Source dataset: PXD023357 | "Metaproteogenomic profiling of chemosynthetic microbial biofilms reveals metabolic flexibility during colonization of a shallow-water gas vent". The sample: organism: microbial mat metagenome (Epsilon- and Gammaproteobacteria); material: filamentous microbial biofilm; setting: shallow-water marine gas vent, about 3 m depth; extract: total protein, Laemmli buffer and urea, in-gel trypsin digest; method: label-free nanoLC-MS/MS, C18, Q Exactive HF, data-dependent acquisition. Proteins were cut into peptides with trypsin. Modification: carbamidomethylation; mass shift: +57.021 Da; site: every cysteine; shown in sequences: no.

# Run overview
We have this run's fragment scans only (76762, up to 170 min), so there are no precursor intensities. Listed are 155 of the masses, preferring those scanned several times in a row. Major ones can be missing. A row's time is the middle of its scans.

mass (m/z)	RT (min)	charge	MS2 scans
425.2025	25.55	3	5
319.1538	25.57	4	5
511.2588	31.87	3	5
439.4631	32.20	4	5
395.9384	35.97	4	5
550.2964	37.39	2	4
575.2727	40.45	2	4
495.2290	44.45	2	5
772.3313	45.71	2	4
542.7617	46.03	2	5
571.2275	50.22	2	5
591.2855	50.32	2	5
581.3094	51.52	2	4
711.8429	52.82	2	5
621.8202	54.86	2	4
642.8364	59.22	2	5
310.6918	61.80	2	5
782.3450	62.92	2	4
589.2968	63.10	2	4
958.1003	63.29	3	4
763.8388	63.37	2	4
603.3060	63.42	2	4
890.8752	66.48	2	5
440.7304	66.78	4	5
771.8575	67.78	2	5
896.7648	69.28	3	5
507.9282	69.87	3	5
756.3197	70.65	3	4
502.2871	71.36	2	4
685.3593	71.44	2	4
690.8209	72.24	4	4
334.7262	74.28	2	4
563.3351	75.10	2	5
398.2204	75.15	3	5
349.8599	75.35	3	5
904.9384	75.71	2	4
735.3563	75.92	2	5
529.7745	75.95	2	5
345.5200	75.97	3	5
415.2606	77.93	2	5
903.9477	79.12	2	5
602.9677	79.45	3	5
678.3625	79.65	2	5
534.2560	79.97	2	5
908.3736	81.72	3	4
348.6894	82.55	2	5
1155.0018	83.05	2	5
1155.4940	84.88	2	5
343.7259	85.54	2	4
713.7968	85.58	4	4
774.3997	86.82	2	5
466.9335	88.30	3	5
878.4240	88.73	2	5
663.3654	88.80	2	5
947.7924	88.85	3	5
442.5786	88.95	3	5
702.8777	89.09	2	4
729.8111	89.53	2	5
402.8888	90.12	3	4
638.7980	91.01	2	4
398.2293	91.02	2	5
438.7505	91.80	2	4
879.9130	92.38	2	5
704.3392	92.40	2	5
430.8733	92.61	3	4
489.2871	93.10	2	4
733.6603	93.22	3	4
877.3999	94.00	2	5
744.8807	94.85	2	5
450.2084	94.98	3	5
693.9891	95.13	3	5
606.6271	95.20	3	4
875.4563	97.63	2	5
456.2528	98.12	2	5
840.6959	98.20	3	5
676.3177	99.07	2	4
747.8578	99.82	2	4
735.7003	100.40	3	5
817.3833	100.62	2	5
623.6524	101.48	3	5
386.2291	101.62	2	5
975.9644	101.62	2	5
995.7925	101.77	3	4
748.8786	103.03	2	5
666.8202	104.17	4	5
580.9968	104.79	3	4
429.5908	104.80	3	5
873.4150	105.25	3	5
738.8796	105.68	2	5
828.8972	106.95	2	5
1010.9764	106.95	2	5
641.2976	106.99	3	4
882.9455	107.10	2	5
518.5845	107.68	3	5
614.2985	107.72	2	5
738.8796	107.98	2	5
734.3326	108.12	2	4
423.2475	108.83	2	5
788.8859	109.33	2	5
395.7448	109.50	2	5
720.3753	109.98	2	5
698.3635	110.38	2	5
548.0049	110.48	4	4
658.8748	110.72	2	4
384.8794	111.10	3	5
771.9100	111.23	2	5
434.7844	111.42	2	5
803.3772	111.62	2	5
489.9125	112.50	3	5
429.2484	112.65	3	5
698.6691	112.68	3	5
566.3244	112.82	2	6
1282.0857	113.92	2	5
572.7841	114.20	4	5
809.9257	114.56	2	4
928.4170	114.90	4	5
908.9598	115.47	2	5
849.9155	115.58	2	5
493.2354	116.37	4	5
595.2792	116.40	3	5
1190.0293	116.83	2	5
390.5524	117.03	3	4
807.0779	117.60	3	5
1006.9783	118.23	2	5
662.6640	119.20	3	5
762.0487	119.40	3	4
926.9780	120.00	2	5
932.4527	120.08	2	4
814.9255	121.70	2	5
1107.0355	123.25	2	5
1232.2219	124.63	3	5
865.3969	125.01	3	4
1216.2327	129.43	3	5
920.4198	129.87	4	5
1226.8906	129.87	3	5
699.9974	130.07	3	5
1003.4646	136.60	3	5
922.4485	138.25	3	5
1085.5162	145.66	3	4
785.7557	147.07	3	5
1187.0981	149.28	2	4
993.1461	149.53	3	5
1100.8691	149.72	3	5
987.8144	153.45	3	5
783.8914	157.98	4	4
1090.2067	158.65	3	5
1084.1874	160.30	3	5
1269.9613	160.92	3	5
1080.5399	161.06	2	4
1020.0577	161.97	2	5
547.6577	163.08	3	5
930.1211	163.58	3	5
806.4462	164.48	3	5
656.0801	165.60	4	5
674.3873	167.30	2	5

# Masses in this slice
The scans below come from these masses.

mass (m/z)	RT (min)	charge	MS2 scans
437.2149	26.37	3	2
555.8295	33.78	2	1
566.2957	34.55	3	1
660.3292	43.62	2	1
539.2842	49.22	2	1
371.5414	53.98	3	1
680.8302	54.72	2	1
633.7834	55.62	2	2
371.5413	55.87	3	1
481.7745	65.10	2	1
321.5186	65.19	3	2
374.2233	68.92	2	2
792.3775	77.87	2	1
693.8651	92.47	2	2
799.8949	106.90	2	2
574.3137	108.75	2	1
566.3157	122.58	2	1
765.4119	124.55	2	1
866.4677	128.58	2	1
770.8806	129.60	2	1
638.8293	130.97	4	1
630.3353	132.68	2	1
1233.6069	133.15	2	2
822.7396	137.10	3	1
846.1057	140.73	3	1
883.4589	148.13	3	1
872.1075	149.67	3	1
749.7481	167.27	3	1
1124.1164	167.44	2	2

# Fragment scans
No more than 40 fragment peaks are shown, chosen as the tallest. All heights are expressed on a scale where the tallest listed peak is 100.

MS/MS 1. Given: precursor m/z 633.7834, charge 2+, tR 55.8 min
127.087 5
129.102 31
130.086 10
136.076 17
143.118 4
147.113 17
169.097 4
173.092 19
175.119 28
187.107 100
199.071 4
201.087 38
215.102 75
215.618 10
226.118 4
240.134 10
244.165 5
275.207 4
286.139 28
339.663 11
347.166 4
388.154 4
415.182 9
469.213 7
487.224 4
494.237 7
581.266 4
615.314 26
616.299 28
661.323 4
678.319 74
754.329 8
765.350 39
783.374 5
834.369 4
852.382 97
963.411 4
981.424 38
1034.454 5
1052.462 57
Marked peaks: 175.119 -> y1 +R; 347.166 -> y3 +GD; 494.237 -> y4 +F; 581.266 -> y5 +S; 678.319 -> y6 +P; 339.663 -> y6++; 765.350 -> y7 +S; 852.382 -> y8 +S; 981.424 -> y9 +E; 1052.462 -> y10 +A; 215.102 -> b2 +DV; 286.139 -> b3 +A; 415.182 -> b4 +E; 834.369 -> y8-H2O; 963.411 -> y9-H2O; 1034.454 -> y10-H2O; 187.107 -> a2; 173.092 -> AE-CO internal; 201.087 -> AE internal
Candidate peptides:
- DVAESSPSFGDR - 0.99

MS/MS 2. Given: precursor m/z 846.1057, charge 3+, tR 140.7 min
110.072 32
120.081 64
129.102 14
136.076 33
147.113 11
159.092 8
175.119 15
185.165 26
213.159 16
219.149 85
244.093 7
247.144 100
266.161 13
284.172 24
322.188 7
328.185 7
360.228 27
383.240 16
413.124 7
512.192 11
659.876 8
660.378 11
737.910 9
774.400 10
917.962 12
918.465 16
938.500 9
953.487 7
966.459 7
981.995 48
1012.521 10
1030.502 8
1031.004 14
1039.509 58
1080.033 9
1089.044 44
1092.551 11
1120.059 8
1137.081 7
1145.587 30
Marked peaks: 147.113 -> y1 +K; 284.172 -> y2 +H; 1092.551 -> y9; 737.910 -> y12++ +LLR; 917.962 -> y15++ +MND; 953.487 -> y16++ +A; 981.995 -> y17++ +G; 1039.509 -> y18++ +D; 1089.044 -> y19++ +V; 1145.587 -> y20++ +I; 247.144 -> b2 +FV; 360.228 -> b3 +I; 129.102 -> y1-H2O; 266.161 -> y2-H2O; 1030.502 -> y18-H2O++; 1031.004 -> y18-NH3++; 1080.033 -> y19-H2O++; 1137.081 -> y20-NH3++; 219.149 -> a2; 185.165 -> VI-CO internal; 213.159 -> VI internal; 244.093 -> DGA internal; 328.185 -> IVD internal; 110.072 -> immonium H; 120.081 -> immonium F; 136.076 -> immonium Y; 918.465 -> y15++ M+1
Candidate peptides:
- FVIVDGAMNDLLRPSLYNAYHK - 0.90

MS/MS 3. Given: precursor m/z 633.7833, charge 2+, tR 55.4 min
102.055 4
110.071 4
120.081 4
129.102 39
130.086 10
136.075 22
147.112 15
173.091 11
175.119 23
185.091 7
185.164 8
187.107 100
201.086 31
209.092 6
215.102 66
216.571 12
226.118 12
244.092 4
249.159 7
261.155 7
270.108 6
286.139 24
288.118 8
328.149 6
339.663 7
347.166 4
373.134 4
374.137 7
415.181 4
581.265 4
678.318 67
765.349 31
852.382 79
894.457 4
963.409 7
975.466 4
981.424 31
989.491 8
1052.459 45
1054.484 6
The same precursor as scan 1 and at about the same time. The peaks in common include scan 1's y3, y5, y6, y6++, y7, y8, y9 and y10.
Marked peaks: 175.119 -> y1 +R; 347.166 -> y3 +GD; 581.265 -> y5 +SF; 678.318 -> y6 +P; 339.663 -> y6++; 765.349 -> y7 +S; 852.382 -> y8 +S; 981.424 -> y9 +E; 1052.459 -> y10 +A; 215.102 -> b2 +DV; 286.139 -> b3 +A; 415.181 -> b4 +E; 963.409 -> y9-H2O; 187.107 -> a2; 173.091 -> AE-CO internal; 185.091 -> SP internal; 201.086 -> AE internal; 270.108 -> AES-H2O internal; 288.118 -> AES internal; 102.055 -> immonium E; 120.081 -> immonium F
Candidate peptides:
- DVAESSPSFGDR - 0.99

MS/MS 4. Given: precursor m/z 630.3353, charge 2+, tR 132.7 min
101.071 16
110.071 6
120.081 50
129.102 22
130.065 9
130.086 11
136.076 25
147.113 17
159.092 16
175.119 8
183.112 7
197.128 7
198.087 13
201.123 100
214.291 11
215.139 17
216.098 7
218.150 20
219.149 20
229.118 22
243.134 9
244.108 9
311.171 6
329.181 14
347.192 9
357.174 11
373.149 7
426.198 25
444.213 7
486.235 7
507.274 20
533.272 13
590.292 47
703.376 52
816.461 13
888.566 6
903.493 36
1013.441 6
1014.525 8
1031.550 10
Marked peaks: 147.113 -> y1 +K; 218.150 -> y2 +A; 347.192 -> y3 +E; 533.272 -> y4 +W; 590.292 -> y5 +G; 703.376 -> y6 +I; 816.461 -> y7 +I; 903.493 -> y8 +S; 1031.550 -> y9 +Q; 229.118 -> b2 +DI; 357.174 -> b3 +Q; 444.213 -> b4 +S; 129.102 -> y1-H2O; 130.086 -> y1-NH3; 1014.525 -> y9-NH3; 507.274 -> y9-H2O++; 426.198 -> b4-H2O; 201.123 -> a2; 329.181 -> a3; 198.087 -> QS-H2O internal; 216.098 -> QS internal; 244.108 -> GW internal; 373.149 -> GWE internal; 486.235 -> IGWE internal; 101.071 -> immonium Q; 159.092 -> immonium W
Candidate peptides:
- DIQSIIGWEAK - 0.99

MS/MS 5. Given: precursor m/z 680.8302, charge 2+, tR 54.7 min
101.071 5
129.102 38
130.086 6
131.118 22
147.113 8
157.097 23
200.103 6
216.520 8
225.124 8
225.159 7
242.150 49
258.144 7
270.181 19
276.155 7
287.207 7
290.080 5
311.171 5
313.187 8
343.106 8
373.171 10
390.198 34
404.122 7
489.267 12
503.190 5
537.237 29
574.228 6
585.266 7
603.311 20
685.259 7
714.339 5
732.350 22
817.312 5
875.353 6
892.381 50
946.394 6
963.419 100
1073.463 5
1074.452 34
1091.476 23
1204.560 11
Marked peaks: 147.113 -> y1 +K; 276.155 -> y2 +E; 390.198 -> y3 +N; 489.267 -> y4 +V; 603.311 -> y5 +N; 732.350 -> y6 +E; 892.381 -> y7 +C; 963.419 -> y8 +A; 1091.476 -> y9 +Q; 1204.560 -> y10 +L; 157.097 -> b2 +GV; 270.181 -> b3 +L; 130.086 -> y1-NH3; 258.144 -> y2-H2O; 373.171 -> y3-NH3; 714.339 -> y6-H2O; 875.353 -> y7-NH3; 946.394 -> y8-NH3; 1073.463 -> y9-H2O; 1074.452 -> y9-NH3; 537.237 -> y9-H2O++; 129.102 -> a2; 200.103 -> QA internal; 242.150 -> LQ internal; 290.080 -> CE internal; 313.187 -> LQA internal; 404.122 -> CEN internal; 503.190 -> CENV internal; 101.071 -> immonium Q
Candidate peptides:
- GVLQACENVNEK - 0.99

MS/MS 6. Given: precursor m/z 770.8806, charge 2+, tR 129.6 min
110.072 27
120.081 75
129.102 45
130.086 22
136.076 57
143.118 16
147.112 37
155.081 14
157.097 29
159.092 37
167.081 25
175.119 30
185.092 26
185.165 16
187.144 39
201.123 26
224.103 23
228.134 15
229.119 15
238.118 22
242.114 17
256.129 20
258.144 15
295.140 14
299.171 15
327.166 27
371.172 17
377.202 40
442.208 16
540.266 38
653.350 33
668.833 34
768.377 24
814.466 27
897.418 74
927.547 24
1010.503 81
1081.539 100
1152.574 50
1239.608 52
Marked peaks: 147.112 -> y1 +K; 377.202 -> y3 +TE; 540.266 -> y4 +Y; 653.350 -> y5 +L; 768.377 -> y6 +D; 897.418 -> y7 +E; 1010.503 -> y8 +L; 1081.539 -> y9 +A; 1152.574 -> y10 +A; 1239.608 -> y11 +S; 668.833 -> y12++ +P; 129.102 -> y1-H2O; 130.086 -> y1-NH3; 258.144 -> y2-H2O; 371.172 -> b4-H2O; 442.208 -> b5-H2O; 155.081 -> GP internal; 157.097 -> PS-CO internal; 167.081 -> PS-H2O internal; 185.092 -> PS internal; 201.123 -> DL-CO internal; 224.103 -> GPS-H2O internal; 229.119 -> DL internal; 238.118 -> PSA-H2O internal; 242.114 -> GPS internal; 256.129 -> PSA internal; 327.166 -> PSAA internal; 120.081 -> immonium F; 136.076 -> immonium Y
Candidate peptides:
- FGPSAALEDLYTEK - 0.99

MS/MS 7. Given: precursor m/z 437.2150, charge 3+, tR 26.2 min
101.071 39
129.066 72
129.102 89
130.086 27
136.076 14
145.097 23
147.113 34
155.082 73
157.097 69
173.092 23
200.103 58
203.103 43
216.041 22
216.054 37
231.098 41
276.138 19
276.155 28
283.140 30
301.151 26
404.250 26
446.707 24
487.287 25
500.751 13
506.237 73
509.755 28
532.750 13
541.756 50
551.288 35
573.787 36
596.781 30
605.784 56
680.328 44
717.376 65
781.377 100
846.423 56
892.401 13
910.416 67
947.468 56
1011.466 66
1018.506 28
Marked peaks: 147.113 -> y1 +K; 276.155 -> y2 +E; 404.250 -> y3 +K; 551.288 -> y4 +M(ox); 680.328 -> y5 +E; 781.377 -> y6 +T; 910.416 -> y7 +E; 1011.466 -> y8 +T; 506.237 -> y8++; 541.756 -> y9++ +A; 605.784 -> y11++ +GA; 157.097 -> b2 +VG; 130.086 -> y1-NH3; 487.287 -> y4-CH4SO; 717.376 -> y6-CH4SO; 846.423 -> y7-CH4SO; 892.401 -> y7-H2O; 446.707 -> y7-H2O++; 947.468 -> y8-CH4SO; 1018.506 -> y9-CH4SO; 509.755 -> y9-CH4SO++; 532.750 -> y9-H2O++; 573.787 -> y11-CH4SO++; 596.781 -> y11-H2O++; 129.102 -> a2; 101.071 -> GA-CO internal; 129.066 -> GA internal; 145.097 -> AT-CO internal; 155.082 -> AT-H2O internal; 173.092 -> AT internal; 200.103 -> GAA internal; 203.103 -> TE-CO internal; 231.098 -> TE internal; 276.138 -> M(ox)K internal; 301.151 -> GAAT internal
Candidate peptides:
- VGAATETEM(ox)KEK - 0.99

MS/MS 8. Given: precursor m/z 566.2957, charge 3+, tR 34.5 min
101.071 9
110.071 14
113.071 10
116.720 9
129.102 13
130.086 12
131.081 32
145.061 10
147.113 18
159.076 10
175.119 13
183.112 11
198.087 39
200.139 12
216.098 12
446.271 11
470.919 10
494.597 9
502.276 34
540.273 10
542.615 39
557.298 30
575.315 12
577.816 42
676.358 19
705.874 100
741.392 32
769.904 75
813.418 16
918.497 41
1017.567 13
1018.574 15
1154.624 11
Marked peaks: nothing assigned
Candidate peptides: unknown

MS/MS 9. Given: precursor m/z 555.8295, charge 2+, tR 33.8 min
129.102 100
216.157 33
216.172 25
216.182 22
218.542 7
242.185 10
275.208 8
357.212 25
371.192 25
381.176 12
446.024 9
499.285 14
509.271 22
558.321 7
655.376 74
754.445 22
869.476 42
Marked peaks: 275.208 -> y2 +KK; 558.321 -> y5 +GPE; 655.376 -> y6 +P; 754.445 -> y7 +V; 869.476 -> y8 +D; 499.285 -> y9++ +K; 242.185 -> b2 +LK; 357.212 -> b3 +D; 129.102 -> y1-H2O; 381.176 -> PGPE internal; 509.271 -> PGPEK internal
Candidate peptides:
- LKDVPGPEKK - 0.98

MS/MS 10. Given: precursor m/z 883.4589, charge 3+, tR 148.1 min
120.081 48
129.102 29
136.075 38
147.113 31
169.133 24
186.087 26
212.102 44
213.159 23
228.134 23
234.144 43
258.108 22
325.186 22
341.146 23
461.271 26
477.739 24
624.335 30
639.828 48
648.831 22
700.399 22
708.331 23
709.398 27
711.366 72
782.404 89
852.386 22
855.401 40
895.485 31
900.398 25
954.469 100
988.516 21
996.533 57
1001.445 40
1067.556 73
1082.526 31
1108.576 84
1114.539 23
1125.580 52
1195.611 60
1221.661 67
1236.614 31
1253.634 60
Marked peaks: 147.113 -> y1 +K; 234.144 -> y2 +S; 461.271 -> y4 +NI; 624.335 -> y5 +Y; 711.366 -> y6 +S; 782.404 -> y7 +A; 895.485 -> y8 +L; 996.533 -> y9 +T; 1125.580 -> y10 +E; 1253.634 -> y11 +Q; 855.401 -> b8; 954.469 -> b9 +V; 477.739 -> b9++; 1067.556 -> b10 +I; 1195.611 -> b11 +Q; 648.831 -> b12++ +T; 129.102 -> y1-H2O; 1236.614 -> y11-NH3; 639.828 -> b12-H2O++; 213.159 -> VI internal; 228.134 -> VQ internal; 258.108 -> QE internal; 136.075 -> immonium Y
Candidate peptides:
- IGMLHSSEVIQTVQETLASYNISK - 0.99

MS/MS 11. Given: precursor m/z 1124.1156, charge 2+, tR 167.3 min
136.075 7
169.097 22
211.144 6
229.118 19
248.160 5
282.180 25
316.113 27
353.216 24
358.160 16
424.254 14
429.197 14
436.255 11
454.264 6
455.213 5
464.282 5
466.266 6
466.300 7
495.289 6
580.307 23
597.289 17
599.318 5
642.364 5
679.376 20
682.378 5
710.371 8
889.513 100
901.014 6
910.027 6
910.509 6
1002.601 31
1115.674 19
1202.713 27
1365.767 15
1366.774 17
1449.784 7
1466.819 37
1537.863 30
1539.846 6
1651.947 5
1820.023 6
Marked peaks: 248.160 -> y2 +TK; 466.266 -> y4 +AF; 580.307 -> y5 +N; 679.376 -> y6 +V; 889.513 -> y8 +PI; 1002.601 -> y9 +L; 1115.674 -> y10 +L; 1202.713 -> y11 +S; 1365.767 -> y12 +Y; 1466.819 -> y13 +T; 1537.863 -> y14 +A; 910.027 -> y17++ +PAL; 229.118 -> b2 +ID; 358.160 -> b3 +E; 429.197 -> b4 +A; 597.289 -> b6 +PA; 710.371 -> b7 +L; 1449.784 -> y13-NH3; 901.014 -> y17-H2O++; 682.378 -> a7; 169.097 -> AP internal; 211.144 -> LP internal; 282.180 -> PAL internal; 316.113 -> DEA internal; 353.216 -> APAL internal; 424.254 -> PIVN internal; 454.264 -> PALAT internal; 495.289 -> PIVNA internal; 642.364 -> PIVNAF internal; 136.075 -> immonium Y; 1366.774 -> y12 M+1
Candidate peptides:
- IDEAPALATYSLLPIVNAFTK - 0.99

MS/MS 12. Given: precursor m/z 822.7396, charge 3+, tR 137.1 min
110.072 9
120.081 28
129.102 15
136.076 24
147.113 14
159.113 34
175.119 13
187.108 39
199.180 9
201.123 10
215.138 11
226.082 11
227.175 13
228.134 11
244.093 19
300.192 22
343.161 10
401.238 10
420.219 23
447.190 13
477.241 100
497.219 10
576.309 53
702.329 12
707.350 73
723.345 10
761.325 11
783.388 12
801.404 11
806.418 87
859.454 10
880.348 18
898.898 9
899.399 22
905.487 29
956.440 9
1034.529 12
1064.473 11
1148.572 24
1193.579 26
Marked peaks: 175.119 -> y1 +R; 420.219 -> y4 +GST; 477.241 -> y5 +G; 576.309 -> y6 +V; 707.350 -> y7 +M; 806.418 -> y8 +V; 187.108 -> b2 +SV; 300.192 -> b3 +L; 159.113 -> a2; 201.123 -> VT internal
Candidate peptides:
- SVLADADVTTSEIN(deam)EIVMVGGSTR picked at isotope +1 - 0.85
- other - 0.15

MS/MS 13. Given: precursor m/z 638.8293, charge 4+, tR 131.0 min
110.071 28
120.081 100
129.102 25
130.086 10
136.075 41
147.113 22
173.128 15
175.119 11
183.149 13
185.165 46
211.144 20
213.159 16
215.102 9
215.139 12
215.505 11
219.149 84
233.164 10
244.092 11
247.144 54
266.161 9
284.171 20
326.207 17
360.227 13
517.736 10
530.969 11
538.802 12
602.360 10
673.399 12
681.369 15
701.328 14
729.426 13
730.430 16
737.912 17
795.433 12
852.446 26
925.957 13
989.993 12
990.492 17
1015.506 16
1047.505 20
Compared with scan 2, the neutral mass is about 15.99 Da heavier. Shared peaks include scan 2's b2, b3, y1, y2 and y12++. Shifted by that mass, divided by the ion's charge: that scan's y15++ to 925.957, y17++ to 989.993, y18++ to 1047.505.
Marked peaks: 147.113 -> y1 +K; 284.171 -> y2 +H; 681.369 -> y11++; 737.912 -> y12++ +L; 852.446 -> y14++ +ND; 925.957 -> y15++ +M(ox); 989.993 -> y17++ +GA; 1047.505 -> y18++ +D; 247.144 -> b2 +FV; 360.227 -> b3 +I; 129.102 -> y1-H2O; 130.086 -> y1-NH3; 266.161 -> y2-H2O; 1015.506 -> y18-CH4SO++; 219.149 -> a2; 185.165 -> VI-CO internal; 213.159 -> VI internal; 215.102 -> VD internal; 244.092 -> DGA internal; 110.071 -> immonium H; 120.081 -> immonium F; 136.075 -> immonium Y; 990.492 -> y17++ M+1
Candidate peptides:
- FVIVDGAM(ox)NDLLRPSLYNAYHK - 0.99

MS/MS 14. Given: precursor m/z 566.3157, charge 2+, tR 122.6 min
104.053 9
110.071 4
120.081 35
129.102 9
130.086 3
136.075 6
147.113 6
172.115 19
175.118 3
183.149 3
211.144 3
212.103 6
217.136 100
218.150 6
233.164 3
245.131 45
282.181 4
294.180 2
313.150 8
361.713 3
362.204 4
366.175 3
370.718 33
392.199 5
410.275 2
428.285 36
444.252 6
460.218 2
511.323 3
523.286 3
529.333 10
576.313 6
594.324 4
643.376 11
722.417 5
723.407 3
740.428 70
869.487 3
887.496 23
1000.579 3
Marked peaks: 147.113 -> y1 +K; 218.150 -> y2 +A; 428.285 -> y4 +PL; 529.333 -> y5 +T; 643.376 -> y6 +N; 740.428 -> y7 +P; 370.718 -> y7++; 887.496 -> y8 +F; 444.252 -> y8++; 1000.579 -> y9 +L; 245.131 -> b2 +ML; 392.199 -> b3 +F; 129.102 -> y1-H2O; 130.086 -> y1-NH3; 410.275 -> y4-H2O; 511.323 -> y5-H2O; 722.417 -> y7-H2O; 723.407 -> y7-NH3; 361.713 -> y7-H2O++; 362.204 -> y7-NH3++; 869.487 -> y8-H2O; 217.136 -> a2; 183.149 -> PL-CO internal; 211.144 -> PL internal; 212.103 -> PN internal; 282.181 -> PLA internal; 313.150 -> PNT internal; 460.218 -> FPNT internal; 523.286 -> PNTPL internal; 594.324 -> PNTPLA internal; 104.053 -> immonium M; 120.081 -> immonium F
Candidate peptides:
- MLFPNTPLAK - 0.99

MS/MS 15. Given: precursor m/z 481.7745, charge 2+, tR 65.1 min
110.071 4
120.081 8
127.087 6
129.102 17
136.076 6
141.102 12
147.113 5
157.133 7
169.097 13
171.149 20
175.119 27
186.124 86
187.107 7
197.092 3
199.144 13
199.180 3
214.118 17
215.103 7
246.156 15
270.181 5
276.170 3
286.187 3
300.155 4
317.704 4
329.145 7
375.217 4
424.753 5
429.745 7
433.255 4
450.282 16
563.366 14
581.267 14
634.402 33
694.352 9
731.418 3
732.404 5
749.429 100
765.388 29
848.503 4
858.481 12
Marked peaks: 175.119 -> y1 +R; 450.282 -> y3 +FK; 563.366 -> y4 +I; 634.402 -> y5 +A; 317.704 -> y5++; 749.429 -> y6 +D; 375.217 -> y6++; 848.503 -> y7 +V; 424.753 -> y7++; 214.118 -> b2 +NV; 329.145 -> b3 +D; 286.187 -> y2-NH3; 433.255 -> y3-NH3; 731.418 -> y6-H2O; 732.404 -> y6-NH3; 197.092 -> b2-NH3; 186.124 -> a2; 187.107 -> VD-CO internal; 215.103 -> VD internal; 276.170 -> FK internal; 300.155 -> DAI internal; 120.081 -> immonium F
Candidate peptides:
- NVDAIFKR - 0.99

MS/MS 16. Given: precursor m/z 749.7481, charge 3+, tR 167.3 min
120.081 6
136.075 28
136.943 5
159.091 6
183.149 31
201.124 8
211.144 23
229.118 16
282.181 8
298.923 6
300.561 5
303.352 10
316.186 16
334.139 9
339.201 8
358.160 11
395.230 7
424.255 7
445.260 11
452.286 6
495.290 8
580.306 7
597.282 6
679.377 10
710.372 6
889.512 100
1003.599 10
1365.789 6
The same neutral mass as scan 11, at another charge and at about the same time. Shared peaks include that scan's b2, b3, b6, b7, y5, y6, y8 and y12.
Marked peaks: 395.230 -> y3 +FTK; 580.306 -> y5 +NA; 679.377 -> y6 +V; 889.512 -> y8 +PI; 445.260 -> y8++; 1365.789 -> y12; 229.118 -> b2 +ID; 358.160 -> b3 +E; 597.282 -> b6 +APA; 710.372 -> b7 +L; 201.124 -> a2; 183.149 -> LP-CO internal; 211.144 -> LP internal; 282.181 -> PAL internal; 424.255 -> PIVN internal; 495.290 -> PIVNA internal; 120.081 -> immonium F; 136.075 -> immonium Y
Candidate peptides:
- IDEAPALATYSLLPIVNAFTK - 0.90

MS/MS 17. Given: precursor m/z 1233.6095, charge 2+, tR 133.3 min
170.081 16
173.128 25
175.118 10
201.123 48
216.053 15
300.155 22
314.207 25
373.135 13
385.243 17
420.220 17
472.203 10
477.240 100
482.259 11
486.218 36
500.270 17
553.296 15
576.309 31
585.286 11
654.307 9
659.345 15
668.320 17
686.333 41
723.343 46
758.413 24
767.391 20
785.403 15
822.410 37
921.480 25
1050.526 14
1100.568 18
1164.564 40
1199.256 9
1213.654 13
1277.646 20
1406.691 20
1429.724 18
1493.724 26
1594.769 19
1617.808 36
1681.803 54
Marked peaks: 175.118 -> y1 +R; 420.220 -> y4 +GST; 477.240 -> y5 +G; 576.309 -> y6 +V; 654.307 -> b7-H2O
Candidate peptides:
- SVLADADVTTSEIN(deam)EIVMVGGSTR picked at isotope +1 - 0.60
- other - 0.40

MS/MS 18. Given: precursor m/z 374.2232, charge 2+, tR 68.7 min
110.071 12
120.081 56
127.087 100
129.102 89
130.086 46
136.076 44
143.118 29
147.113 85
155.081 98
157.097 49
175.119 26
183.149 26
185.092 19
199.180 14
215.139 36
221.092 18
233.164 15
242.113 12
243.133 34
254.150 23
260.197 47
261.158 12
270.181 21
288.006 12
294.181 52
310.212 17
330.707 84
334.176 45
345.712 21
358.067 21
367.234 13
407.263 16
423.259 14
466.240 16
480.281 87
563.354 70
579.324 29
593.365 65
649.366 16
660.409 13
Marked peaks: 147.113 -> y1 +K; 294.181 -> y2 +F; 407.263 -> y3 +I; 563.354 -> y5 +GV; 660.409 -> y6 +P; 330.707 -> y6++; 185.092 -> b2 +SP; 242.113 -> b3 +G; 129.102 -> y1-H2O; 130.086 -> y1-NH3; 157.097 -> a2; 254.150 -> PGV internal; 270.181 -> GVI internal; 367.234 -> PGVI internal; 120.081 -> immonium F
Candidate peptides:
- SPGVIFK - 0.95

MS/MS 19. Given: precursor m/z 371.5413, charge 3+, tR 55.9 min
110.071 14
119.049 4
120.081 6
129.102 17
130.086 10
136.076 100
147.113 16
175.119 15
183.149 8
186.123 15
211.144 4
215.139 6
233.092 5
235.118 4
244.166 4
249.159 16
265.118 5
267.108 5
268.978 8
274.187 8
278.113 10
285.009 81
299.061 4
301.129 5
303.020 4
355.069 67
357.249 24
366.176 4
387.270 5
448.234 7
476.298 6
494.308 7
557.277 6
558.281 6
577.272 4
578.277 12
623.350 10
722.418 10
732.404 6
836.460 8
Marked peaks: 147.113 -> y1 +K; 357.249 -> y3 +PI; 494.308 -> y4 +H; 623.350 -> y5 +E; 722.418 -> y6 +V; 836.460 -> y7 +N; 129.102 -> y1-H2O; 130.086 -> y1-NH3; 476.298 -> y4-H2O; 249.159 -> a2; 366.176 -> VEH internal; 110.071 -> immonium H; 136.076 -> immonium Y
Candidate peptides:
- LYNVEHPIK - 0.50
- IYNVEHPIK - 0.50

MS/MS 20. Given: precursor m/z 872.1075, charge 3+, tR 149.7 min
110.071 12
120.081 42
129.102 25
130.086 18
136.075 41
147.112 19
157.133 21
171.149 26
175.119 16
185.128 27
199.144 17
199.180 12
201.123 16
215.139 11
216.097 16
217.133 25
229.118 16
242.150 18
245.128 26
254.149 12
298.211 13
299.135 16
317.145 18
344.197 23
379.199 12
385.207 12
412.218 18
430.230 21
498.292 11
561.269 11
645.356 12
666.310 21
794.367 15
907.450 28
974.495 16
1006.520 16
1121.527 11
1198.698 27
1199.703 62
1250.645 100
Marked peaks: 147.112 -> y1 +K; 379.199 -> y3 +TM; 666.310 -> y6 +SAE; 794.367 -> y7 +Q; 907.450 -> y8 +L; 1006.520 -> y9 +V; 1250.645 -> y11 +PF; 199.144 -> b2 +VV; 385.207 -> b4 +GE; 498.292 -> b5 +L; 645.356 -> b6 +F; 974.495 -> b10; 1121.527 -> b11 +M(ox); 129.102 -> y1-H2O; 130.086 -> y1-NH3; 561.269 -> y5-H2O; 171.149 -> a2; 216.097 -> QS internal; 217.133 -> PF-CO internal; 242.150 -> QL internal; 245.128 -> PF internal; 344.197 -> PFV internal; 120.081 -> immonium F
Candidate peptides:
- VVGELFGSGQM(ox)QLPFVLQSAETMK picked at isotope +2 - 0.90
- VVGELFGSGQM(ox)Q(deam)LPFVLQSAETMK picked at isotope +1 - 0.05

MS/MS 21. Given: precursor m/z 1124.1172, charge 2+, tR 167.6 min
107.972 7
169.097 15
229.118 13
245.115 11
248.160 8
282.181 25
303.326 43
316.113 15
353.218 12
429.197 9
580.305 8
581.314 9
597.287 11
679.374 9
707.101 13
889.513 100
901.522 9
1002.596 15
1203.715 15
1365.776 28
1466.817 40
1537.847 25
Same neutral mass as scan 16, at another charge and at about the same time. Recurring here: scan 16's b2, b6, y5, y6, y8 and y12.
Marked peaks: 248.160 -> y2 +TK; 580.305 -> y5 +NAF; 679.374 -> y6 +V; 889.513 -> y8 +PI; 1002.596 -> y9 +L; 1365.776 -> y12 +YSL; 1466.817 -> y13 +T; 1537.847 -> y14 +A; 229.118 -> b2 +ID; 429.197 -> b4 +EA; 597.287 -> b6 +PA; 169.097 -> AP internal; 282.181 -> PAL internal; 316.113 -> DEA internal; 353.218 -> APAL internal
Candidate peptides:
- IDEAPALATYSLLPIVNAFTK - 0.99

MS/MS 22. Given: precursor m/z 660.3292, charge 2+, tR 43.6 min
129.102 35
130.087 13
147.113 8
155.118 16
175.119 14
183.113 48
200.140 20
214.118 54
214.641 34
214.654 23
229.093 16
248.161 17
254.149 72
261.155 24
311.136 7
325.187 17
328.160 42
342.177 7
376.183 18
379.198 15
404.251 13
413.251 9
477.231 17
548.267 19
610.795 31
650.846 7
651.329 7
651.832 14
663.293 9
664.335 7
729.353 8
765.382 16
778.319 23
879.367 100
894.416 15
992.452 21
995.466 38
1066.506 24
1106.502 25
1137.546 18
Marked peaks: 147.113 -> y1 +K; 404.251 -> y3 +KE; 664.335 -> y5 +EM; 765.382 -> y6 +T; 894.416 -> y7 +E; 995.466 -> y8 +T; 1066.506 -> y9 +A; 1137.546 -> y10 +A; 183.113 -> b2 +(+26)-VG; 254.149 -> b3 +A; 325.187 -> b4 +A; 129.102 -> y1-H2O; 130.087 -> y1-NH3; 155.118 -> a2; 651.329 -> parent-H2O++
Candidate peptides:
- (+26)-VGAATETEMKEK - 0.40
- other - 0.60

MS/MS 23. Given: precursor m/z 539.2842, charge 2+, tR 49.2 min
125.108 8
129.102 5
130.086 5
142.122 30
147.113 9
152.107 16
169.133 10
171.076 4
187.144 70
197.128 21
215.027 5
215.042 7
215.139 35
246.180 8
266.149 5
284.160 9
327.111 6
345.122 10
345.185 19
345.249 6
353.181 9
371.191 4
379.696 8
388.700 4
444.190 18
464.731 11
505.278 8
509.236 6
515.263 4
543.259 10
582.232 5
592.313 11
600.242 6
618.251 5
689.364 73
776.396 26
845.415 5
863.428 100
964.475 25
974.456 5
Marked peaks: 147.113 -> y1 +K; 246.180 -> y2 +V; 345.249 -> y3 +V; 505.278 -> y4 +C; 592.313 -> y5 +S; 689.364 -> y6 +P; 345.185 -> y6++; 776.396 -> y7 +S; 388.700 -> y7++; 863.428 -> y8 +S; 964.475 -> y9 +T; 215.139 -> b2 +LT; 129.102 -> y1-H2O; 130.086 -> y1-NH3; 379.696 -> y7-H2O++; 845.415 -> y8-H2O; 197.128 -> b2-H2O; 284.160 -> b3-H2O; 371.191 -> b4-H2O; 187.144 -> a2; 327.111 -> PSC-H2O internal; 345.122 -> PSC internal; 444.190 -> PSCV internal; 543.259 -> PSCVV internal
Candidate peptides:
- LTSSPSCVVK - 0.99

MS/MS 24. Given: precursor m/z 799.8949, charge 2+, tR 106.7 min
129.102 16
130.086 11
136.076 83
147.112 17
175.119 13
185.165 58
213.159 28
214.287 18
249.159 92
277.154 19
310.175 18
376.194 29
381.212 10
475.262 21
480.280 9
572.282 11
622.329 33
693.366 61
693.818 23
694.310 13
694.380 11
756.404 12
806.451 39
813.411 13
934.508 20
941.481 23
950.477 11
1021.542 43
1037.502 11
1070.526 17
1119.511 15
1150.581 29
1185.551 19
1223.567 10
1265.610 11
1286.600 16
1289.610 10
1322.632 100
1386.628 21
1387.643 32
Marked peaks: 175.119 -> y1 +R; 376.194 -> y3 +SN; 475.262 -> y4 +V; 622.329 -> y5 +F; 693.366 -> y6 +A; 806.451 -> y7 +I; 934.508 -> y8 +Q; 1021.542 -> y9 +S; 1150.581 -> y10 +E; 1265.610 -> y11 +D; 1322.632 -> y12 +G; 277.154 -> b2 +YI; 249.159 -> a2; 136.076 -> immonium Y
Candidate peptides:
- YIGDESQIAFVSNR - 0.99

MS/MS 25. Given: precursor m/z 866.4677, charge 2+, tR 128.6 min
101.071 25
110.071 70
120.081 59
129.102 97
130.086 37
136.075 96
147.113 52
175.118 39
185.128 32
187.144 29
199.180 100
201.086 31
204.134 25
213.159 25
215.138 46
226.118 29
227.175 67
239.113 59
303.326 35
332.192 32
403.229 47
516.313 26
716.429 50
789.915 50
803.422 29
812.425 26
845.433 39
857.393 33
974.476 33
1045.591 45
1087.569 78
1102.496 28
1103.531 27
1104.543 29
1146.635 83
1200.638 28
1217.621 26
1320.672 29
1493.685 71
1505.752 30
Marked peaks: 147.113 -> y1 +K; 332.192 -> y3 +GQ; 403.229 -> y4 +A; 516.313 -> y5 +I; 716.429 -> y7 +SL; 1045.591 -> y10 +DTI; 1320.672 -> y12 +M(ox)Q; 1505.752 -> y14 +AN; 227.175 -> b2 +LI; 1103.531 -> b10; 129.102 -> y1-H2O; 130.086 -> y1-NH3; 199.180 -> a2; 101.071 -> immonium Q; 1104.543 -> b10 M+1
Candidate peptides:
- LIANM(ox)QDTISLIAGQK - 0.99

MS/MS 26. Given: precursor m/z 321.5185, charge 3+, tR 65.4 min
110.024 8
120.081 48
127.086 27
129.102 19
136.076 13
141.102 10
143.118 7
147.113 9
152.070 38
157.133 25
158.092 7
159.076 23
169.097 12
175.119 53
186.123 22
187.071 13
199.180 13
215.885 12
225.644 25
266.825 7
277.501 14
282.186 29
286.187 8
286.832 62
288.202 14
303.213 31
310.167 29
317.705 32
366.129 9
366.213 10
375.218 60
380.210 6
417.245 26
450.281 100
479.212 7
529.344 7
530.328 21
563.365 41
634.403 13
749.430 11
Same neutral mass as scan 15, in a different charge state and at about the same time. Recurring here: scan 15's y1, y3, y4, y5, y5++, y6 and y6++.
Marked peaks: 175.119 -> y1 +R; 303.213 -> y2 +K; 450.281 -> y3 +F; 225.644 -> y3++; 563.365 -> y4 +I; 282.186 -> y4++; 634.403 -> y5 +A; 317.705 -> y5++; 749.430 -> y6 +D; 375.218 -> y6++; 158.092 -> y1-NH3; 286.187 -> y2-NH3; 366.213 -> y6-H2O++; 186.123 -> a2; 159.076 -> DA-CO internal; 187.071 -> DA internal; 120.081 -> immonium F
Candidate peptides:
- NVDAIFKR - 0.99

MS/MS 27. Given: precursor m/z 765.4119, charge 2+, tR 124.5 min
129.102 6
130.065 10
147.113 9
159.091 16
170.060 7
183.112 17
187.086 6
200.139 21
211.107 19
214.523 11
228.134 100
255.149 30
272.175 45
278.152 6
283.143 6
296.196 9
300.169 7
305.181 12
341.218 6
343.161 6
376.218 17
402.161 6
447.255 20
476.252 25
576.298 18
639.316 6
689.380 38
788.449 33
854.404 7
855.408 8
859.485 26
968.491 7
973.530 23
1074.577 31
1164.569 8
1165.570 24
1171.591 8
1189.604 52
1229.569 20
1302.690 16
Marked peaks: 147.113 -> y1 +K; 305.181 -> y3 +GT; 376.218 -> y4 +A; 447.255 -> y5 +A; 576.298 -> y6 +E; 689.380 -> y7 +L; 788.449 -> y8 +V; 859.485 -> y9 +A; 973.530 -> y10 +N; 1074.577 -> y11 +T; 1189.604 -> y12 +D; 1302.690 -> y13 +I; 228.134 -> b2 +LN; 341.218 -> b3 +I; 129.102 -> y1-H2O; 1171.591 -> y12-H2O; 211.107 -> b2-NH3; 200.139 -> a2; 343.161 -> NID internal; 402.161 -> DTNA internal
Candidate peptides:
- LNIDTNAVLEAAGTK - 0.99

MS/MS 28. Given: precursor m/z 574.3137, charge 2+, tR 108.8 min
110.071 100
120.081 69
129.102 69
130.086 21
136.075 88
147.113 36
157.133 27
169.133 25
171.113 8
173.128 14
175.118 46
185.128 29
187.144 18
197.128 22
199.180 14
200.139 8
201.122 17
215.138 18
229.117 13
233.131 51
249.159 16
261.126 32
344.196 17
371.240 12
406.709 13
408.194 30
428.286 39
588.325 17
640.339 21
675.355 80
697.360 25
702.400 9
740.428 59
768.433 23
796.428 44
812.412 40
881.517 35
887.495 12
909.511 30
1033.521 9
Relative to scan 14, the neutral mass is about 16.00 Da heavier. The peaks in common include scan 14's y1, y4, y7 and y8. Shifted by that mass: scan 14's b2 to 261.126, b3 to 408.194.
Marked peaks: 147.113 -> y1 +K; 428.286 -> y4 +PLA; 740.428 -> y7 +PNT; 887.495 -> y8 +F; 261.126 -> b2 +M(ox)L; 408.194 -> b3 +F; 129.102 -> y1-H2O; 130.086 -> y1-NH3; 200.139 -> y2-H2O; 201.122 -> y2-NH3; 197.128 -> b2-CH4SO; 344.196 -> b3-CH4SO; 233.131 -> a2; 120.081 -> immonium F
Candidate peptides:
- M(ox)LFPNTPLAK - 0.90

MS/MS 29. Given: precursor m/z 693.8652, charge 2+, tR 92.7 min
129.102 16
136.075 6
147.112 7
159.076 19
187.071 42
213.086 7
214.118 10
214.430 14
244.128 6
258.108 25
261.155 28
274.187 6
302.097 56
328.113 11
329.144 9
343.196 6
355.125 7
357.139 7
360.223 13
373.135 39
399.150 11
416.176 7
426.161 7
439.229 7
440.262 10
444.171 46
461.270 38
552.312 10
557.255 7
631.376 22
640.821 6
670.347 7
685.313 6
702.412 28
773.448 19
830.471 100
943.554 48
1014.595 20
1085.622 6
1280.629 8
Marked peaks: 147.112 -> y1 +K; 261.155 -> y2 +N; 360.223 -> y3 +V; 461.270 -> y4 +T; 631.376 -> y6 +GI; 702.412 -> y7 +A; 773.448 -> y8 +A; 830.471 -> y9 +G; 943.554 -> y10 +L; 1014.595 -> y11 +A; 1085.622 -> y12 +A; 187.071 -> b2 +DA; 302.097 -> b3 +D; 373.135 -> b4 +A; 444.171 -> b5 +A; 557.255 -> b6 +L; 685.313 -> b8 +GA; 129.102 -> y1-H2O; 244.128 -> y2-NH3; 343.196 -> y3-NH3; 355.125 -> b4-H2O; 426.161 -> b5-H2O; 159.076 -> a2; 416.176 -> a5; 214.118 -> VN internal; 258.108 -> ADA internal; 329.144 -> ADAA internal
Candidate peptides:
- DADAALGAAGITVNK - 0.99

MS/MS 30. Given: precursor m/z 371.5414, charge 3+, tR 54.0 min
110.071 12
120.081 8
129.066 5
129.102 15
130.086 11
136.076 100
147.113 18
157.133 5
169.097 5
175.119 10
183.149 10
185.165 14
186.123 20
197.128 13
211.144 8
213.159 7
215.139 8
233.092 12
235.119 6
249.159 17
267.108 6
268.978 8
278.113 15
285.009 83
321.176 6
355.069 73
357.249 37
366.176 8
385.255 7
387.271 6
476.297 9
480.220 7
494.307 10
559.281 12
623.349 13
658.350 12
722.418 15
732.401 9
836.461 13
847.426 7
Marked peaks: 147.113 -> y1 +K; 357.249 -> y3 +PI; 494.307 -> y4 +H; 623.349 -> y5 +E; 722.418 -> y6 +V; 836.461 -> y7 +N; 129.102 -> y1-H2O; 130.086 -> y1-NH3; 476.297 -> y4-H2O; 249.159 -> a2; 366.176 -> VEH internal; 480.220 -> NVEH internal; 110.071 -> immonium H; 136.076 -> immonium Y
Candidate peptides:
- LYNVEHPIK - 0.50
- IYNVEHPIK - 0.50

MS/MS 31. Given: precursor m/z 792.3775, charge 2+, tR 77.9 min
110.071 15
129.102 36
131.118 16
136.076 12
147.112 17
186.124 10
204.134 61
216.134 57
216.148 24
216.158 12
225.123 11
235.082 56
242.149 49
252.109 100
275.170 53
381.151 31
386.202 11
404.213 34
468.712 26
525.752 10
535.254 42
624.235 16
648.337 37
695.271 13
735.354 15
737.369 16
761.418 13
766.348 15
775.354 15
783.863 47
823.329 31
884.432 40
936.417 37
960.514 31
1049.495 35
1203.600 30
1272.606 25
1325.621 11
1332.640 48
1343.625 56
Marked peaks: 147.112 -> y1 +K; 204.134 -> y2 +G; 275.170 -> y3 +A; 404.213 -> y4 +E; 535.254 -> y5 +M; 648.337 -> y6 +I; 761.418 -> y7 +I; 960.514 -> y9 +AQ; 1203.600 -> y11 +NE; 1332.640 -> y12 +E; 735.354 -> y13++ +H; 252.109 -> b2 +NH; 381.151 -> b3 +E; 624.235 -> b5 +NE; 695.271 -> b6 +A; 823.329 -> b7 +Q; 936.417 -> b8 +I; 468.712 -> b8++; 1049.495 -> b9 +I; 129.102 -> y1-H2O; 186.124 -> y2-H2O; 386.202 -> y4-H2O; 235.082 -> b2-NH3; 783.863 -> parent-NH3++; 242.149 -> QI internal; 110.071 -> immonium H
Candidate peptides:
- NHENEAQIIMEAGK - 0.99

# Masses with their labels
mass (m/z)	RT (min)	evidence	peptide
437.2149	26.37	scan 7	VGAATETEM(ox)KEK
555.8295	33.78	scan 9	LKDVPGPEKK
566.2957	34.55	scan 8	unassigned
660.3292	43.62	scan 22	(+26)-VGAATETEMKEK (only a guess)
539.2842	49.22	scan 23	LTSSPSCVVK
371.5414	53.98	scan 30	LYNVEHPIK (I or L uncertain)
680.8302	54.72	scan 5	GVLQACENVNEK
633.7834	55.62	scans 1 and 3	DVAESSPSFGDR
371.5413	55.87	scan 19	LYNVEHPIK (I or L uncertain)
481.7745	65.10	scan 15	NVDAIFKR
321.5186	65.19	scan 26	NVDAIFKR
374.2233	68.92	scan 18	SPGVIFK
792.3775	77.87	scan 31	NHENEAQIIMEAGK
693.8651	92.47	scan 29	DADAALGAAGITVNK
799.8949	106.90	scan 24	YIGDESQIAFVSNR
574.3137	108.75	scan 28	M(ox)LFPNTPLAK
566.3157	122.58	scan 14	MLFPNTPLAK
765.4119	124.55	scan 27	LNIDTNAVLEAAGTK
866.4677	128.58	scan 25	LIANM(ox)QDTISLIAGQK
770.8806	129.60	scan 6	FGPSAALEDLYTEK
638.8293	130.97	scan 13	FVIVDGAM(ox)NDLLRPSLYNAYHK
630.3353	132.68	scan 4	DIQSIIGWEAK
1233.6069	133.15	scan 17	SVLADADVTTSEIN(deam)EIVMVGGSTR picked at isotope +1 (uncertain)
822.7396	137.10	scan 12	SVLADADVTTSEIN(deam)EIVMVGGSTR picked at isotope +1
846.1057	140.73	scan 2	FVIVDGAMNDLLRPSLYNAYHK
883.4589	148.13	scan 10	IGMLHSSEVIQTVQETLASYNISK
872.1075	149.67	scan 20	VVGELFGSGQM(ox)QLPFVLQSAETMK picked at isotope +2
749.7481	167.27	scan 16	IDEAPALATYSLLPIVNAFTK
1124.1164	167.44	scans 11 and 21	IDEAPALATYSLLPIVNAFTK